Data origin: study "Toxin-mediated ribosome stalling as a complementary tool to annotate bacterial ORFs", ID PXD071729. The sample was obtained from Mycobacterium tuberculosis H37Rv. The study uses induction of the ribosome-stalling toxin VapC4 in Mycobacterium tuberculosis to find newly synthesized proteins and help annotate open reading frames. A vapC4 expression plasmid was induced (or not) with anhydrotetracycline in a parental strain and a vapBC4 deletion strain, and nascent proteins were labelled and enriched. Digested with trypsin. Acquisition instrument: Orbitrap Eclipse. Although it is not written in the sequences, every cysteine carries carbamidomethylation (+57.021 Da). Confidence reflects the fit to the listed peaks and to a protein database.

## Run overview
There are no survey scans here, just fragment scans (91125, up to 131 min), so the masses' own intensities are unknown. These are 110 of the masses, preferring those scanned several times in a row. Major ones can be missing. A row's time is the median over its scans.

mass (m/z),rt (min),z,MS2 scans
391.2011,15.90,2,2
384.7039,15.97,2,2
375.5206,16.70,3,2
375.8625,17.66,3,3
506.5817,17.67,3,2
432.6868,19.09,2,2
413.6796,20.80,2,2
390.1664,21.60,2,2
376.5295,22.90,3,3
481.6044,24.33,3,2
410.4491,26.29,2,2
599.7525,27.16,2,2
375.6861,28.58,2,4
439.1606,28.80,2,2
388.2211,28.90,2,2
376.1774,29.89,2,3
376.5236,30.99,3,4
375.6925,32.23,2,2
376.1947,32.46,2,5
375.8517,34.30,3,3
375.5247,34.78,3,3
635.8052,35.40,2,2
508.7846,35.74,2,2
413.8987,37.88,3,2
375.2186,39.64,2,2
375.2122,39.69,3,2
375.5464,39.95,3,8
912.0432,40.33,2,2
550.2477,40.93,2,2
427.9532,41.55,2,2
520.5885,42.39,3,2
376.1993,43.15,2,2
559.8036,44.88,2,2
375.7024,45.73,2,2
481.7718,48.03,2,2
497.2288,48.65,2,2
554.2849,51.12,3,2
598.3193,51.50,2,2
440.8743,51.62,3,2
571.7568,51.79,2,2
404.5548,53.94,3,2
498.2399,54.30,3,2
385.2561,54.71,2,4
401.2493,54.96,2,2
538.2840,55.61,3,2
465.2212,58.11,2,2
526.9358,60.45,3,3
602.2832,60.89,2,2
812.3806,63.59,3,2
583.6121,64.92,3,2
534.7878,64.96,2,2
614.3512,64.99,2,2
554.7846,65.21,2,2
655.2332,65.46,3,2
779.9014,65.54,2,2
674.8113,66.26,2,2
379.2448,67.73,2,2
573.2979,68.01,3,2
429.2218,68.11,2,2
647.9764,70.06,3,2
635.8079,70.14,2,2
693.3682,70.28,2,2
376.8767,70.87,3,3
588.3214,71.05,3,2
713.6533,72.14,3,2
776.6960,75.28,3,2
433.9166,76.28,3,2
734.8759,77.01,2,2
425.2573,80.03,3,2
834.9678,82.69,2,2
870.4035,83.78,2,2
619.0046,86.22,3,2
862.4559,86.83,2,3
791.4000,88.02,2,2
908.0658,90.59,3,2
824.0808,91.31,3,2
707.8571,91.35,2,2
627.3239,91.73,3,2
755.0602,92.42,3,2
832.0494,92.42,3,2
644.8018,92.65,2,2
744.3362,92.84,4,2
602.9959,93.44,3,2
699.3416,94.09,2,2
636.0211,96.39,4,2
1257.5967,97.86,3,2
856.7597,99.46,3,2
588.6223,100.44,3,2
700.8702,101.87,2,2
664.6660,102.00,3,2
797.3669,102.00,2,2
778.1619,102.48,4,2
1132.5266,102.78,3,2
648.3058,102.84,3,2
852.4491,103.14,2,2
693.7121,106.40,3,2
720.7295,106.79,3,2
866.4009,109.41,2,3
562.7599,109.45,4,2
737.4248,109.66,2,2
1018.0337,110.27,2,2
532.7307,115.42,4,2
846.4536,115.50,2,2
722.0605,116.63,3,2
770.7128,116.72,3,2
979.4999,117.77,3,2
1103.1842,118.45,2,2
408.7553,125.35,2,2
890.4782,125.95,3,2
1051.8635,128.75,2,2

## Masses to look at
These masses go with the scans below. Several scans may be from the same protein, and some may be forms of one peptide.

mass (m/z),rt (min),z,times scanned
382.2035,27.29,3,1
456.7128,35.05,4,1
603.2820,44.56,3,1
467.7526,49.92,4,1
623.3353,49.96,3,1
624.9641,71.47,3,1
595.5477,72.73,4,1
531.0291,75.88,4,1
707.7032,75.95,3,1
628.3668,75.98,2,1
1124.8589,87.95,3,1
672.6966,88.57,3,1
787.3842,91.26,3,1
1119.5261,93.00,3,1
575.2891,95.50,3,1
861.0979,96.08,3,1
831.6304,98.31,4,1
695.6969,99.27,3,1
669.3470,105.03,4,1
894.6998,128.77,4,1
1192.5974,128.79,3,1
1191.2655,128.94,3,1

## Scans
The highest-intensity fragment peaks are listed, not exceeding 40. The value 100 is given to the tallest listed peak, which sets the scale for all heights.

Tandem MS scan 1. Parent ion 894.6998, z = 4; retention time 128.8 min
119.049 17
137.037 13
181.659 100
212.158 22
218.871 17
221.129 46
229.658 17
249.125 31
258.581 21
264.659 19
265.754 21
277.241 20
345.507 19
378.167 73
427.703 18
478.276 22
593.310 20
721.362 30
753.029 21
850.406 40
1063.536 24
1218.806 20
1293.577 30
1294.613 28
Marked peaks: 478.276: y3 | 593.310: y4 | 721.362: y6 | 850.406: y7 | 1063.536: y9 | 249.125: b2 | 378.167: b3 | 221.129: a2
Candidate: TFEIPEDGVANIVDVATGEVLLTENVEAGDIW[Trp->Kynurenin]R (0.40)
From: Isocitrate dehydrogenase [NADP] 2 (icd-2, O53611), if the peptide is right

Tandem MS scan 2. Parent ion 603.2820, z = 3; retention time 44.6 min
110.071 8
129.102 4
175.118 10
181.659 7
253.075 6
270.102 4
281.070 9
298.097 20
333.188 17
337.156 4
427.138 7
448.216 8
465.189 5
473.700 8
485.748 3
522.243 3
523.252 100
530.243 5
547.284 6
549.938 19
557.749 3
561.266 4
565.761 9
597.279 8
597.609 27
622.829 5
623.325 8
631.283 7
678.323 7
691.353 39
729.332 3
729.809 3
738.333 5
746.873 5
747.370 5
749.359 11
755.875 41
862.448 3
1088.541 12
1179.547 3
Marked peaks: 175.118: y1 | 333.188: y3 | 448.216: y4 | 547.284: y5 | 678.323: y6 | 749.359: y7 | 862.448: y8 | 1088.541: y10 | 622.829: y11^2 | 691.353: y12^2 | 755.875: y13^2 | 549.938: y14^3 | 298.097: b2 | 427.138: b3 | 473.700: b7^2 | 530.243: b8^2 | 565.761: b9^2 | 631.283: b10^2 | 738.333: b12^2 | 746.873: y13-18^2 | 747.370: y13-17^2 | 465.189: b7-17^2 | 729.332: b12-18^2 | 729.809: b12-17^2 | 270.102: a2 | 597.279: precursor-18^3 | 597.609: precursor-17^3 | 110.071: H immonium
Candidate: CHEHRPELAMVDSAR (0.99)
From: Isocitrate dehydrogenase [NADP] 2 (icd-2, O53611)

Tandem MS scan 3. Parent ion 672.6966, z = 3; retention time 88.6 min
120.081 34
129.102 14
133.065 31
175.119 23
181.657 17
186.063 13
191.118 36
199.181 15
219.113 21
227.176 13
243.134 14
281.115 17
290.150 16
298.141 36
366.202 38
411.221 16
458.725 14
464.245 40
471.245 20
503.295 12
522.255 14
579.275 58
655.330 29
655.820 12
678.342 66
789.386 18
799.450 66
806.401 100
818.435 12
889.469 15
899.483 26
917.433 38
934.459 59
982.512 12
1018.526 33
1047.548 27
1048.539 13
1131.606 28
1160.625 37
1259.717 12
Marked peaks: 175.119: y1 | 503.295: y5 | 366.202: y7^2 | 818.435: y8 | 889.469: y9 | 1018.526: y10 | 1131.606: y11 | 1259.717: y12 | 799.450: y16^2 | 899.483: y18^2 | 219.113: b2 | 290.150: b3 | 191.118: a2 | 298.141: internal AEP | 120.081: F immonium
Candidate: AFAEPAGIKIEASDISVAAR (0.99)
From: Isocitrate dehydrogenase [NADP] 2 (icd-2, O53611)

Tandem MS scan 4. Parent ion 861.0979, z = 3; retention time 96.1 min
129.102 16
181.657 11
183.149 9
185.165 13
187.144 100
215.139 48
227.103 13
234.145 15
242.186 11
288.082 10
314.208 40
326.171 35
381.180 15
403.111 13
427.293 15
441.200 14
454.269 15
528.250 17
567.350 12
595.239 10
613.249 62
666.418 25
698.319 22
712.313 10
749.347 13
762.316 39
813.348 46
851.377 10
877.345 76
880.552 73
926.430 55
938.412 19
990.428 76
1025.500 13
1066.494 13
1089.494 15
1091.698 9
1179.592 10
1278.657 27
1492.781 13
Marked peaks: 234.145: y2 | 381.180: y3 | 528.250: y4 | 762.316: y6 | 877.345: y7 | 990.428: y8 | 1089.494: y9 | 851.377: y15^2 | 215.139: b2 | 314.208: b3 | 427.293: b4 | 880.552: b8 | 1492.781: b14 | 129.102: y1-18 | 698.319: y6-64 | 813.348: y7-64 | 926.430: y8-64 | 1025.500: y9-64 | 187.144: a2 | 227.103: internal PE | 242.186: internal LK | 288.082: internal DDG | 326.171: internal PEV | 403.111: internal DDGD | 441.200: internal PLDD | 454.269: internal KPEV | 613.249: internal PLDDGD
Candidate: TIVLKPEVPLDDGDVIDSM[Oxidation]FM[Oxidation]SK (0.99)
From: Isocitrate dehydrogenase [NADP] 2 (icd-2, O53611)

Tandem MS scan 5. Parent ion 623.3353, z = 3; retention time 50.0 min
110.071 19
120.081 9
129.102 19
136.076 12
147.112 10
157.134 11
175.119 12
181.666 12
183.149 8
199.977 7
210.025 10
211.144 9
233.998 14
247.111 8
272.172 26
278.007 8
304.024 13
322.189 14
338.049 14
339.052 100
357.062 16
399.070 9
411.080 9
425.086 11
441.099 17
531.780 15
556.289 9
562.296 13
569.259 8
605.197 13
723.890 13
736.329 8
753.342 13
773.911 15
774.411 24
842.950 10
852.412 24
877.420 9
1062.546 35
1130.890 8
Marked peaks: 147.112: y1 | 753.342: y6 | 852.412: y7 | 1062.546: y9 | 531.780: y9^2 | 773.911: y14^2 | 322.189: b3 | 129.102: y1-18 | 157.134: a2 | 110.071: H immonium | 136.076: Y immonium | 774.411: y14^2 13C
Candidate: ALHTTGPKPLVQDEYAK (0.90)
From: Putative S-adenosyl-L-methionine-dependent methyltransferase Rv1896c (Rv1896c, P9WFH7)

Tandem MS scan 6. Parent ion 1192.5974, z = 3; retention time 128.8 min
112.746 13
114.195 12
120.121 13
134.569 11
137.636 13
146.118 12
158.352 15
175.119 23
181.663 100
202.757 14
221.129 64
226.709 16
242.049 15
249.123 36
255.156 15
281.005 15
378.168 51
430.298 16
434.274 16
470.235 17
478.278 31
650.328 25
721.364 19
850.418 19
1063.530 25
Marked peaks: 175.119: y1 | 478.278: y3 | 650.328: y5 | 721.364: y6 | 850.418: y7 | 1063.530: y9 | 249.123: b2 | 378.168: b3 | 221.129: a2
Candidate: TFEIPEDGVANIVDVATGEVLLTENVEAGDIW[Trp->Kynurenin]R (0.40)
From: Isocitrate dehydrogenase [NADP] 2 (icd-2, O53611), if the peptide is right

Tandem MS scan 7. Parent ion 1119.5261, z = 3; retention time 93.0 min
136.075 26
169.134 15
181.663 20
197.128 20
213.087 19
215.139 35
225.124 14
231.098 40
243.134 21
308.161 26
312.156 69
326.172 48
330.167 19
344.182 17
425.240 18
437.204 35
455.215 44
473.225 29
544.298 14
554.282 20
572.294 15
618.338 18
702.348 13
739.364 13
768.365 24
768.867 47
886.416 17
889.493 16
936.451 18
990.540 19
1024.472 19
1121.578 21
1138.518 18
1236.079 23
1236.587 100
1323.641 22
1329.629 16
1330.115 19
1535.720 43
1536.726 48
Marked peaks: 618.338: y5 | 889.493: y8 | 990.540: y9 | 1121.578: y10 | 1323.641: y12 | 1535.720: y14 | 768.365: y14^2 | 1236.079: y23^2 | 243.134: b2 | 344.182: b3 | 473.225: b4 | 572.294: b5 | 886.416: b8 | 225.124: b2-18 | 326.172: b3-18 | 455.215: b4-18 | 554.282: b5-18 | 739.364: b7-18 | 215.139: a2 | 544.298: a5 | 169.134: internal PV-28 | 197.128: internal PV | 213.087: internal PD | 231.098: internal TE | 312.156: internal PVD | 330.167: internal TEV | 425.240: internal PVDI | 136.075: Y immonium | 1536.726: y14 13C
Candidate: ELTEVQGEPVDIGGYYAPDSDMTTAVMRPSK (0.90)
From: Isocitrate dehydrogenase [NADP] 2 (icd-2, O53611)

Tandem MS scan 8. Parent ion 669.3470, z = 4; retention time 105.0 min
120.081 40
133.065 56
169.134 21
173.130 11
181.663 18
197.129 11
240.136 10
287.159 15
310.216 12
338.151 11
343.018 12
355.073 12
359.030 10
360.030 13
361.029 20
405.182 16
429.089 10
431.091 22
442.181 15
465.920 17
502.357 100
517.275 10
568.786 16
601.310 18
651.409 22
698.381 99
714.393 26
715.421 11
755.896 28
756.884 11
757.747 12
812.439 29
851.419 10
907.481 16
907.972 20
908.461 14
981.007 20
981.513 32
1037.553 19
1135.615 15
Marked peaks: 1135.615: y9 | 698.381: y11^2 | 465.920: y11^3 | 755.896: y12^2 | 812.439: y13^2 | 907.481: y14^2 | 981.007: y15^2 | 1037.553: y16^2 | 405.182: b4 | 601.310: b6 | 714.393: b7 | 240.136: b3-18 | 173.130: a2 | 169.134: internal PV-28 | 197.129: internal PV | 310.216: internal PVL | 338.151: internal FW[Trp->Kynurenin] | 120.081: F immonium | 981.513: y15^2 13C
Candidate: ISGM[Oxidation]PVLFW[Trp->Kynurenin]LDPYRPHENELIK (0.40)
From: Isocitrate dehydrogenase [NADP] 2 (icd-2, O53611), if the peptide is right

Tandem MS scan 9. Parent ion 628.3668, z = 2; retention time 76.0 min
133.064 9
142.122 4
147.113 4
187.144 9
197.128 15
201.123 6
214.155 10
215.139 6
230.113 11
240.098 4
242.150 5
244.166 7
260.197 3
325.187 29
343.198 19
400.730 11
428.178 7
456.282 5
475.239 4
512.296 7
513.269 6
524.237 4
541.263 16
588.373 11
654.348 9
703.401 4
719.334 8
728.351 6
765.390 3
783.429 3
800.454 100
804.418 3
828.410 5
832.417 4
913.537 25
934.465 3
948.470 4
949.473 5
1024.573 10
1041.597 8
Marked peaks: 147.113: y1 | 260.197: y2 | 588.373: y5 | 703.401: y6 | 800.454: y7 | 400.730: y7^2 | 913.537: y8 | 1041.597: y9 | 215.139: b2 | 343.198: b3 | 456.282: b4 | 783.429: y7-17 | 1024.573: y9-17 | 512.296: y9-18^2 | 197.128: b2-18 | 325.187: b3-18 | 187.144: a2 | 214.155: internal QL-28 | 230.113: internal TQ | 242.150: internal QL | 428.178: internal PDTN | 541.263: internal PDTNI | 654.348: internal PDTNII
Candidate: LTQLPDTNIIK (0.99)
From: Isocitrate dehydrogenase [NADP] 2 (icd-2, O53611)

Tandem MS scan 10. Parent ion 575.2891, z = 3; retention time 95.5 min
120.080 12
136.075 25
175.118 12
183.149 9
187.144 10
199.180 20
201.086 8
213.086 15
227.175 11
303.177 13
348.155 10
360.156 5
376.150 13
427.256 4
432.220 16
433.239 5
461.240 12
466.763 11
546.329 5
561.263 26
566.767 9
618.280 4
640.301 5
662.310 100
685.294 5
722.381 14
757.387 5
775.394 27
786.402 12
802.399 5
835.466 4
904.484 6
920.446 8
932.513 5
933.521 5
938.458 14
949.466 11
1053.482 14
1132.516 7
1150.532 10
Marked peaks: 175.118: y1 | 303.177: y2 | 432.220: y3 | 561.263: y4 | 662.310: y5 | 775.394: y6 | 938.458: y7 | 1053.482: y8 | 1150.532: y9 | 227.175: b2 | 427.256: b4 | 786.402: b7 | 949.466: b8 | 757.387: y6-18 | 920.446: y7-18 | 1132.516: y9-18 | 566.767: y9-18^2 | 640.301: y10-18^2 | 199.180: a2 | 201.086: internal AE | 213.086: internal PD | 348.155: internal AEF | 360.156: internal FPD | 376.150: internal PDY | 461.240: internal LAEF | 120.080: F immonium | 136.075: Y immonium
Candidate: ILAEFPDYLTEEQR (0.99)
From: Isocitrate dehydrogenase [NADP] 2 (icd-2, O53611)

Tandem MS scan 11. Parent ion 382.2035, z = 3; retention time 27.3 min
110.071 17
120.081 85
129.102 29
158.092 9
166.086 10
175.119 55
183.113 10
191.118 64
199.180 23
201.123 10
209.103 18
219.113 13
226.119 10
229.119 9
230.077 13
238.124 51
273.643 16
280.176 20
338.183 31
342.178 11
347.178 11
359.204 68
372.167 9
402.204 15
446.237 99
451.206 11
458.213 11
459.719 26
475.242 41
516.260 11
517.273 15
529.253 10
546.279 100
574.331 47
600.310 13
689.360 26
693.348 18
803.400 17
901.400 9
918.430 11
Marked peaks: 175.119: y1 | 359.204: y3 | 446.237: y4 | 574.331: y5 | 689.360: y6 | 803.400: y7 | 402.204: y7^2 | 918.430: y8 | 459.719: y8^2 | 516.260: y9^2 | 158.092: y1-17 | 342.178: y3-17 | 901.400: y8-17 | 451.206: y8-17^2 | 199.180: a2 | 201.123: internal LD-28 | 229.119: internal LD | 230.077: internal DN
Candidate: LLDNDKSPSR (0.99)
From: Isocitrate dehydrogenase [NADP] 2 (icd-2, O53611)

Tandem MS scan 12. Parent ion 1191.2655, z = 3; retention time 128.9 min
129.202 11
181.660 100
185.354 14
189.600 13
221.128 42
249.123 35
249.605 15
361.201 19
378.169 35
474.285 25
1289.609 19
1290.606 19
Marked peaks: 361.201: y2 | 474.285: y3 | 1289.609: y11 | 249.123: b2 | 378.169: b3 | 221.128: a2 | 1290.606: y11 13C
Candidate: TFEIPEDGVANIVDVATGEVLLTENVEAGDIWR (0.60)
From: Isocitrate dehydrogenase [NADP] 2 (icd-2, O53611), if the peptide is right

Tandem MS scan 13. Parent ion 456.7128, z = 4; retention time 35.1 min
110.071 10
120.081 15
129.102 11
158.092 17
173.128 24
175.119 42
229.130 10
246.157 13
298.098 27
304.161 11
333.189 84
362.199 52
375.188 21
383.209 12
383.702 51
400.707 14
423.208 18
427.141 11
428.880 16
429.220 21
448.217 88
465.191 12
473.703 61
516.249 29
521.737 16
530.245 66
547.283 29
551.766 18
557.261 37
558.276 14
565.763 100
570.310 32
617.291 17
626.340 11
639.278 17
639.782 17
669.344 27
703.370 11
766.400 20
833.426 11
Against scan 2, the neutral mass is about 16.00 Da heavier. The peaks in common include scan 2's b3, b7^2, b8^2, b9^2, y1, y3, y4 and y5. Shifted by that mass, divided by the ion's charge: that scan's b10^2 to 639.278.
Marked peaks: 175.119: y1 | 246.157: y2 | 333.189: y3 | 448.217: y4 | 547.283: y5 | 298.098: b2 | 427.141: b3 | 473.703: b7^2 | 530.245: b8^2 | 565.763: b9^2 | 639.278: b10^2 | 158.092: y1-17 | 229.130: y2-17 | 465.191: b7-17^2 | 521.737: b8-17^2 | 423.208: internal EHR | 110.071: H immonium | 639.782: b10^2 13C
Candidate: CHEHRPELAM[Oxidation]VDSAR (0.99)
From: Isocitrate dehydrogenase [NADP] 2 (icd-2, O53611)

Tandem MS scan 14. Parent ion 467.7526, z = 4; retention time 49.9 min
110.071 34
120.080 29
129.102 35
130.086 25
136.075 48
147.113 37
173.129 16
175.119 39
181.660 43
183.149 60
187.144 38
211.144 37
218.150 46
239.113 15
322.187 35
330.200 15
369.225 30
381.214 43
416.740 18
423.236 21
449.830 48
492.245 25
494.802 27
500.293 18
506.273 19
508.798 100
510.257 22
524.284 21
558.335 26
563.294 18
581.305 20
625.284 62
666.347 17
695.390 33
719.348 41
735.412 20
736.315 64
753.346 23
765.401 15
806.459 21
Same neutral mass as scan 5, at another charge and at about the same time. The peaks in common include that scan's b3, y1 and y6.
Marked peaks: 147.113: y1 | 218.150: y2 | 381.214: y3 | 510.257: y4 | 625.284: y5 | 753.346: y6 | 322.187: b3 | 423.236: b4 | 524.284: b5 | 581.305: b6 | 806.459: b8 | 508.798: b10^2 | 558.335: b11^2 | 129.102: y1-18 | 130.086: y1-17 | 492.245: y4-18 | 736.315: y6-17 | 765.401: y14-17^2 | 506.273: b5-18 | 563.294: b6-18 | 183.149: internal PL-28 | 211.144: internal PL | 239.113: internal HT | 110.071: H immonium | 136.075: Y immonium
Candidate: ALHTTGPKPLVQDEYAK (0.99)
From: Putative S-adenosyl-L-methionine-dependent methyltransferase Rv1896c (Rv1896c, P9WFH7)

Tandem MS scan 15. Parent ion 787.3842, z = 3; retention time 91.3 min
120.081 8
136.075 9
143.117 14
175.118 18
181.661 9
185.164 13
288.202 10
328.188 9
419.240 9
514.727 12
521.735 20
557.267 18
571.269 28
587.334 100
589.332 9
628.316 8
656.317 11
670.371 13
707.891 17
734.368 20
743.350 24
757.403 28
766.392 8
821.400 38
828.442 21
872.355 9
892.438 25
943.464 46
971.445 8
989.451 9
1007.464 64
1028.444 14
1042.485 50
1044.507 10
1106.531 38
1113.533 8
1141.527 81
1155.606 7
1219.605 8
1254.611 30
Marked peaks: 175.118: y1 | 288.202: y2 | 419.240: y3 | 587.334: y5 | 734.368: y6 | 821.400: y7 | 892.438: y8 | 1007.464: y9 | 1106.531: y10 | 1219.605: y11 | 656.317: b6 | 743.350: b7 | 521.735: b10^2 | 1141.527: b11 | 571.269: b11^2 | 1254.611: b12 | 971.445: b19^2 | 670.371: y6-64 | 757.403: y7-64 | 828.442: y8-64 | 943.464: y9-64 | 989.451: y9-18 | 1028.444: b20-17^2 | 143.117: a2 | 628.316: a6 | 1113.533: a11 | 328.188: internal DVI | 120.081: F immonium
Candidate: GISNFHSPSDVIVDASM[Oxidation]PAMIR (0.99)
From: Isocitrate dehydrogenase [NADP] 2 (icd-2, O53611)

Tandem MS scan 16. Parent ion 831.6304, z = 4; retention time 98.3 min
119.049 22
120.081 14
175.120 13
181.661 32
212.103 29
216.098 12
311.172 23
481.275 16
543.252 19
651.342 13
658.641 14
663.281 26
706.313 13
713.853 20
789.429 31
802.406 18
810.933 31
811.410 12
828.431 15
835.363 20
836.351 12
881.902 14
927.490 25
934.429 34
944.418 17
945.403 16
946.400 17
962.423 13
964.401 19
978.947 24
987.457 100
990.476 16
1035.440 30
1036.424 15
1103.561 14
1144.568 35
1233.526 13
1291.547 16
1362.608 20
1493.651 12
Marked peaks: 543.252: y5 | 706.313: y6 | 835.363: y7 | 964.401: y8 | 1035.440: y9 | 1291.547: y11 | 1362.608: y12 | 1493.651: y13 | 881.902: y16^2 | 987.457: y18^2 | 658.641: y18^3 | 216.098: b2 | 663.281: b6 | 962.423: b9 | 946.400: y8-18 | 978.947: y18-17^2 | 944.418: b9-18 | 945.403: b9-17 | 1233.526: b12-18 | 934.429: a9 | 212.103: internal PN | 311.172: internal VPN | 481.275: internal PNVGL | 120.081: F immonium
Candidate: TNGQFDPTTMGTVPNVGLMAQQAEEYGSHDK (0.90)
From: Isocitrate dehydrogenase [NADP] 2 (icd-2, O53611)

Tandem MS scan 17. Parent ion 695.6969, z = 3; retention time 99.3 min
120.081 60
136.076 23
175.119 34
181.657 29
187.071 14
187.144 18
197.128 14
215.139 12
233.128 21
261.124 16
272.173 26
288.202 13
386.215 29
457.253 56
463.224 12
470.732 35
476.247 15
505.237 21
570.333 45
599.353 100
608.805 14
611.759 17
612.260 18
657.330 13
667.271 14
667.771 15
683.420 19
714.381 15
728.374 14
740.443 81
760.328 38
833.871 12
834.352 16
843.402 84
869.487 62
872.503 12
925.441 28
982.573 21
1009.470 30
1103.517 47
Marked peaks: 175.119: y1 | 272.173: y2 | 386.215: y3 | 457.253: y4 | 570.333: y5 | 683.420: y6 | 740.443: y7 | 869.487: y8 | 982.573: y9 | 657.330: b6 | 728.374: b7 | 843.402: b8 | 470.732: b9^2 | 1103.517: b10 | 608.805: b11^2 | 187.071: internal AD | 187.144: internal IT-28 | 197.128: internal IT-18 | 215.139: internal IT | 233.128: internal PY-28 | 261.124: internal PY | 120.081: F immonium | 136.076: Y immonium
Candidate: HFITASADPYLEGLLANPR (0.99)
From: Putative S-adenosyl-L-methionine-dependent methyltransferase Rv1896c (Rv1896c, P9WFH7)

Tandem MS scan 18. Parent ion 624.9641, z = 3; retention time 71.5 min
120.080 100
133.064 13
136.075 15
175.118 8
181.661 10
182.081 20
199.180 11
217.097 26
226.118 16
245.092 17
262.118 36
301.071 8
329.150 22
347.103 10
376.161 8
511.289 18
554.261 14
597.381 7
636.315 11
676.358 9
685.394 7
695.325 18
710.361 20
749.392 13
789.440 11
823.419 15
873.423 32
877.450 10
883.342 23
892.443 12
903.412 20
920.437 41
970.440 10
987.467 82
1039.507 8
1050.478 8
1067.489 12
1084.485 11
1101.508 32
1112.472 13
Marked peaks: 175.118: y1 | 636.315: y5 | 749.392: y6 | 877.450: y7 | 883.342: b8 | 685.394: y6-64
Candidate: DHDTEGLDIQIM[Oxidation]SQVR (0.90)
From: Isocitrate dehydrogenase [NADP] 2 (icd-2, O53611)

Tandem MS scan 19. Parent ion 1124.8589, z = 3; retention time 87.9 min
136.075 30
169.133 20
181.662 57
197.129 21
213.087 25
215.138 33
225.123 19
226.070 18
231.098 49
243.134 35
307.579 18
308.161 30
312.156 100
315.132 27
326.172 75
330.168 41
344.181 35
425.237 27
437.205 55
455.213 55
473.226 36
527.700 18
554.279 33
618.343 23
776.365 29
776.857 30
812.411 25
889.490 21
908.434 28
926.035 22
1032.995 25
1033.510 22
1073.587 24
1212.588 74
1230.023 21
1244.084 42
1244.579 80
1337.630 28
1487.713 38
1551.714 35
Against scan 7, this peptide measures about 16.00 Da heavier. Shared peaks include that scan's b2, b3, b4, y5 and y8. Shifted by that mass, divided by the ion's charge: that scan's y14 to 1551.714, y14^2 to 776.365, y23^2 to 1244.084.
Marked peaks: 618.343: y5 | 889.490: y8 | 1551.714: y14 | 776.365: y14^2 | 1244.084: y23^2 | 243.134: b2 | 344.181: b3 | 473.226: b4 | 1073.587: y10-64 | 1487.713: y14-64 | 225.123: b2-18 | 326.172: b3-18 | 455.213: b4-18 | 554.279: b5-18 | 215.138: a2 | 312.156: internal PVD | 315.132: internal QGE | 330.168: internal TEV | 425.237: internal PVDI | 136.075: Y immonium | 1244.579: y23^2 13C
Candidate: ELTEVQGEPVDIGGYYAPDSDM[Oxidation]TTAVMRPSK (0.60)
From: Isocitrate dehydrogenase [NADP] 2 (icd-2, O53611), if the peptide is right

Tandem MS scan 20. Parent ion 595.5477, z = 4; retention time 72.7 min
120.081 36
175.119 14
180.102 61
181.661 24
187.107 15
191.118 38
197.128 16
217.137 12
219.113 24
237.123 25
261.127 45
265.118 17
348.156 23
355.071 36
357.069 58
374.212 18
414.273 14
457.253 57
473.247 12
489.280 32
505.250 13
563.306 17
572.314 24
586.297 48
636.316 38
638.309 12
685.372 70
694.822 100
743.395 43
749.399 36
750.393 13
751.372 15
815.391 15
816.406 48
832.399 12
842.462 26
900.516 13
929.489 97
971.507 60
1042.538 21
Marked peaks: 175.119: y1 | 489.280: y4 | 636.316: y5 | 749.399: y6 | 265.118: b2 | 694.822: b12^2 | 751.372: b13^2 | 815.391: b14^2 | 572.314: y5-64 | 237.123: a2
Candidate: TYLKDHDTEGLDIQIM[Oxidation]SQVR at M+1 (0.90)
From: Isocitrate dehydrogenase [NADP] 2 (icd-2, O53611)

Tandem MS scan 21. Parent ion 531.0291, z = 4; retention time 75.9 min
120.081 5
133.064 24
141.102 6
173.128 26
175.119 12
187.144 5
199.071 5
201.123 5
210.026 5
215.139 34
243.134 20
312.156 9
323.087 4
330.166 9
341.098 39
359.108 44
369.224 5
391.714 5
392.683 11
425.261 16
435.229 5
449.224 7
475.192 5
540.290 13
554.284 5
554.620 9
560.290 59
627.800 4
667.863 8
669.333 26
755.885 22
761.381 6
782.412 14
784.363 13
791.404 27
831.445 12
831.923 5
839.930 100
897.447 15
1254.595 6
Marked peaks: 175.119: y1 | 425.261: y3 | 540.290: y4 | 669.333: y5 | 782.412: y6 | 391.714: y6^2 | 755.885: y12^2 | 839.930: y14^2 | 560.290: y14^3 | 243.134: b2 | 330.166: b3 | 791.404: b14^2 | 312.156: b3-18 | 215.139: a2 | 173.128: internal SL-28 | 201.123: internal SL
Candidate: IESLPASQRDEIIEDLHR (0.99)
From: Isocitrate dehydrogenase [NADP] 2 (icd-2, O53611)

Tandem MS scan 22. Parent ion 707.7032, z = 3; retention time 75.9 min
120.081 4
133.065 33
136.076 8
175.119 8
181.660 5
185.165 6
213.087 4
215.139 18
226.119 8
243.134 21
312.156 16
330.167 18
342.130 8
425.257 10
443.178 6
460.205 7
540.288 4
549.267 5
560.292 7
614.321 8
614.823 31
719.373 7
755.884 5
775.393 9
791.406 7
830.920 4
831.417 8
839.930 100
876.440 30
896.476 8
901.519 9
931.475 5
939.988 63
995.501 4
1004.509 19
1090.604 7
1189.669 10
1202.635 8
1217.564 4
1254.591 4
The same neutral mass as scan 21, at another charge and at about the same time. Shared peaks include that scan's b2, b3, b14^2, y1, y3, y4, y12^2 and y14^2.
Marked peaks: 175.119: y1 | 425.257: y3 | 540.288: y4 | 755.884: y12^2 | 839.930: y14^2 | 896.476: y15^2 | 939.988: y16^2 | 1004.509: y17^2 | 243.134: b2 | 330.167: b3 | 791.406: b14^2 | 830.920: y14-18^2 | 831.417: y14-17^2 | 931.475: y16-17^2 | 995.501: y17-18^2 | 312.156: b3-18 | 215.139: a2
Candidate: IESLPASQRDEIIEDLHR (0.90)
From: Isocitrate dehydrogenase [NADP] 2 (icd-2, O53611)

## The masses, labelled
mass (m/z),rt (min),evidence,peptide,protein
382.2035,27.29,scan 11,LLDNDKSPSR,icd-2
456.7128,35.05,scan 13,CHEHRPELAM[Oxidation]VDSAR,icd-2
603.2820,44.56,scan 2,CHEHRPELAMVDSAR,icd-2
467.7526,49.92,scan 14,ALHTTGPKPLVQDEYAK,Rv1896c
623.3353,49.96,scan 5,ALHTTGPKPLVQDEYAK,Rv1896c
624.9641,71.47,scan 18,DHDTEGLDIQIM[Oxidation]SQVR,icd-2
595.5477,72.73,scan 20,TYLKDHDTEGLDIQIM[Oxidation]SQVR at M+1,icd-2
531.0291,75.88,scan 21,IESLPASQRDEIIEDLHR,icd-2
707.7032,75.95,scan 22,IESLPASQRDEIIEDLHR,icd-2
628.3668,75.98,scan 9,LTQLPDTNIIK,icd-2
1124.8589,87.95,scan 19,ELTEVQGEPVDIGGYYAPDSDM[Oxidation]TTAVMRPSK (uncertain),"icd-2, if the peptide is right"
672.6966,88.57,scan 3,AFAEPAGIKIEASDISVAAR,icd-2
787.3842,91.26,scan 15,GISNFHSPSDVIVDASM[Oxidation]PAMIR,icd-2
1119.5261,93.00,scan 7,ELTEVQGEPVDIGGYYAPDSDMTTAVMRPSK,icd-2
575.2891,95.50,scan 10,ILAEFPDYLTEEQR,icd-2
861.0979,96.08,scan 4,TIVLKPEVPLDDGDVIDSM[Oxidation]FM[Oxidation]SK,icd-2
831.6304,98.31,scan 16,TNGQFDPTTMGTVPNVGLMAQQAEEYGSHDK,icd-2
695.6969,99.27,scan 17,HFITASADPYLEGLLANPR,Rv1896c
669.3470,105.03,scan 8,ISGM[Oxidation]PVLFW[Trp->Kynurenin]LDPYRPHENELIK (only a guess),"icd-2, if the peptide is right"
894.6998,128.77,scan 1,TFEIPEDGVANIVDVATGEVLLTENVEAGDIW[Trp->Kynurenin]R (only a guess),"icd-2, if the peptide is right"
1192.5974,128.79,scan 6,TFEIPEDGVANIVDVATGEVLLTENVEAGDIW[Trp->Kynurenin]R (only a guess),"icd-2, if the peptide is right"
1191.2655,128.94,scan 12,TFEIPEDGVANIVDVATGEVLLTENVEAGDIWR (uncertain),"icd-2, if the peptide is right"

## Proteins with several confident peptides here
- Scans 2, 3, 4, 7, 9, 10, 11, 13, 15, 16, 18, 20, 21 and 22: 12 peptides of Isocitrate dehydrogenase [NADP] 2 (icd-2, O53611). These scans cover residues 30-63, 74-84, 209-231, 306-360, 397-427, 507-526, 643-652 and 704-734 of its 745 residues. Scans 1, 6, 8, 12 and 19 may belong here too.
- Scans 5, 14 and 17: 2 peptides of Putative S-adenosyl-L-methionine-dependent methyltransferase Rv1896c (Rv1896c, P9WFH7). These scans cover residues 34-69 of its 303 residues.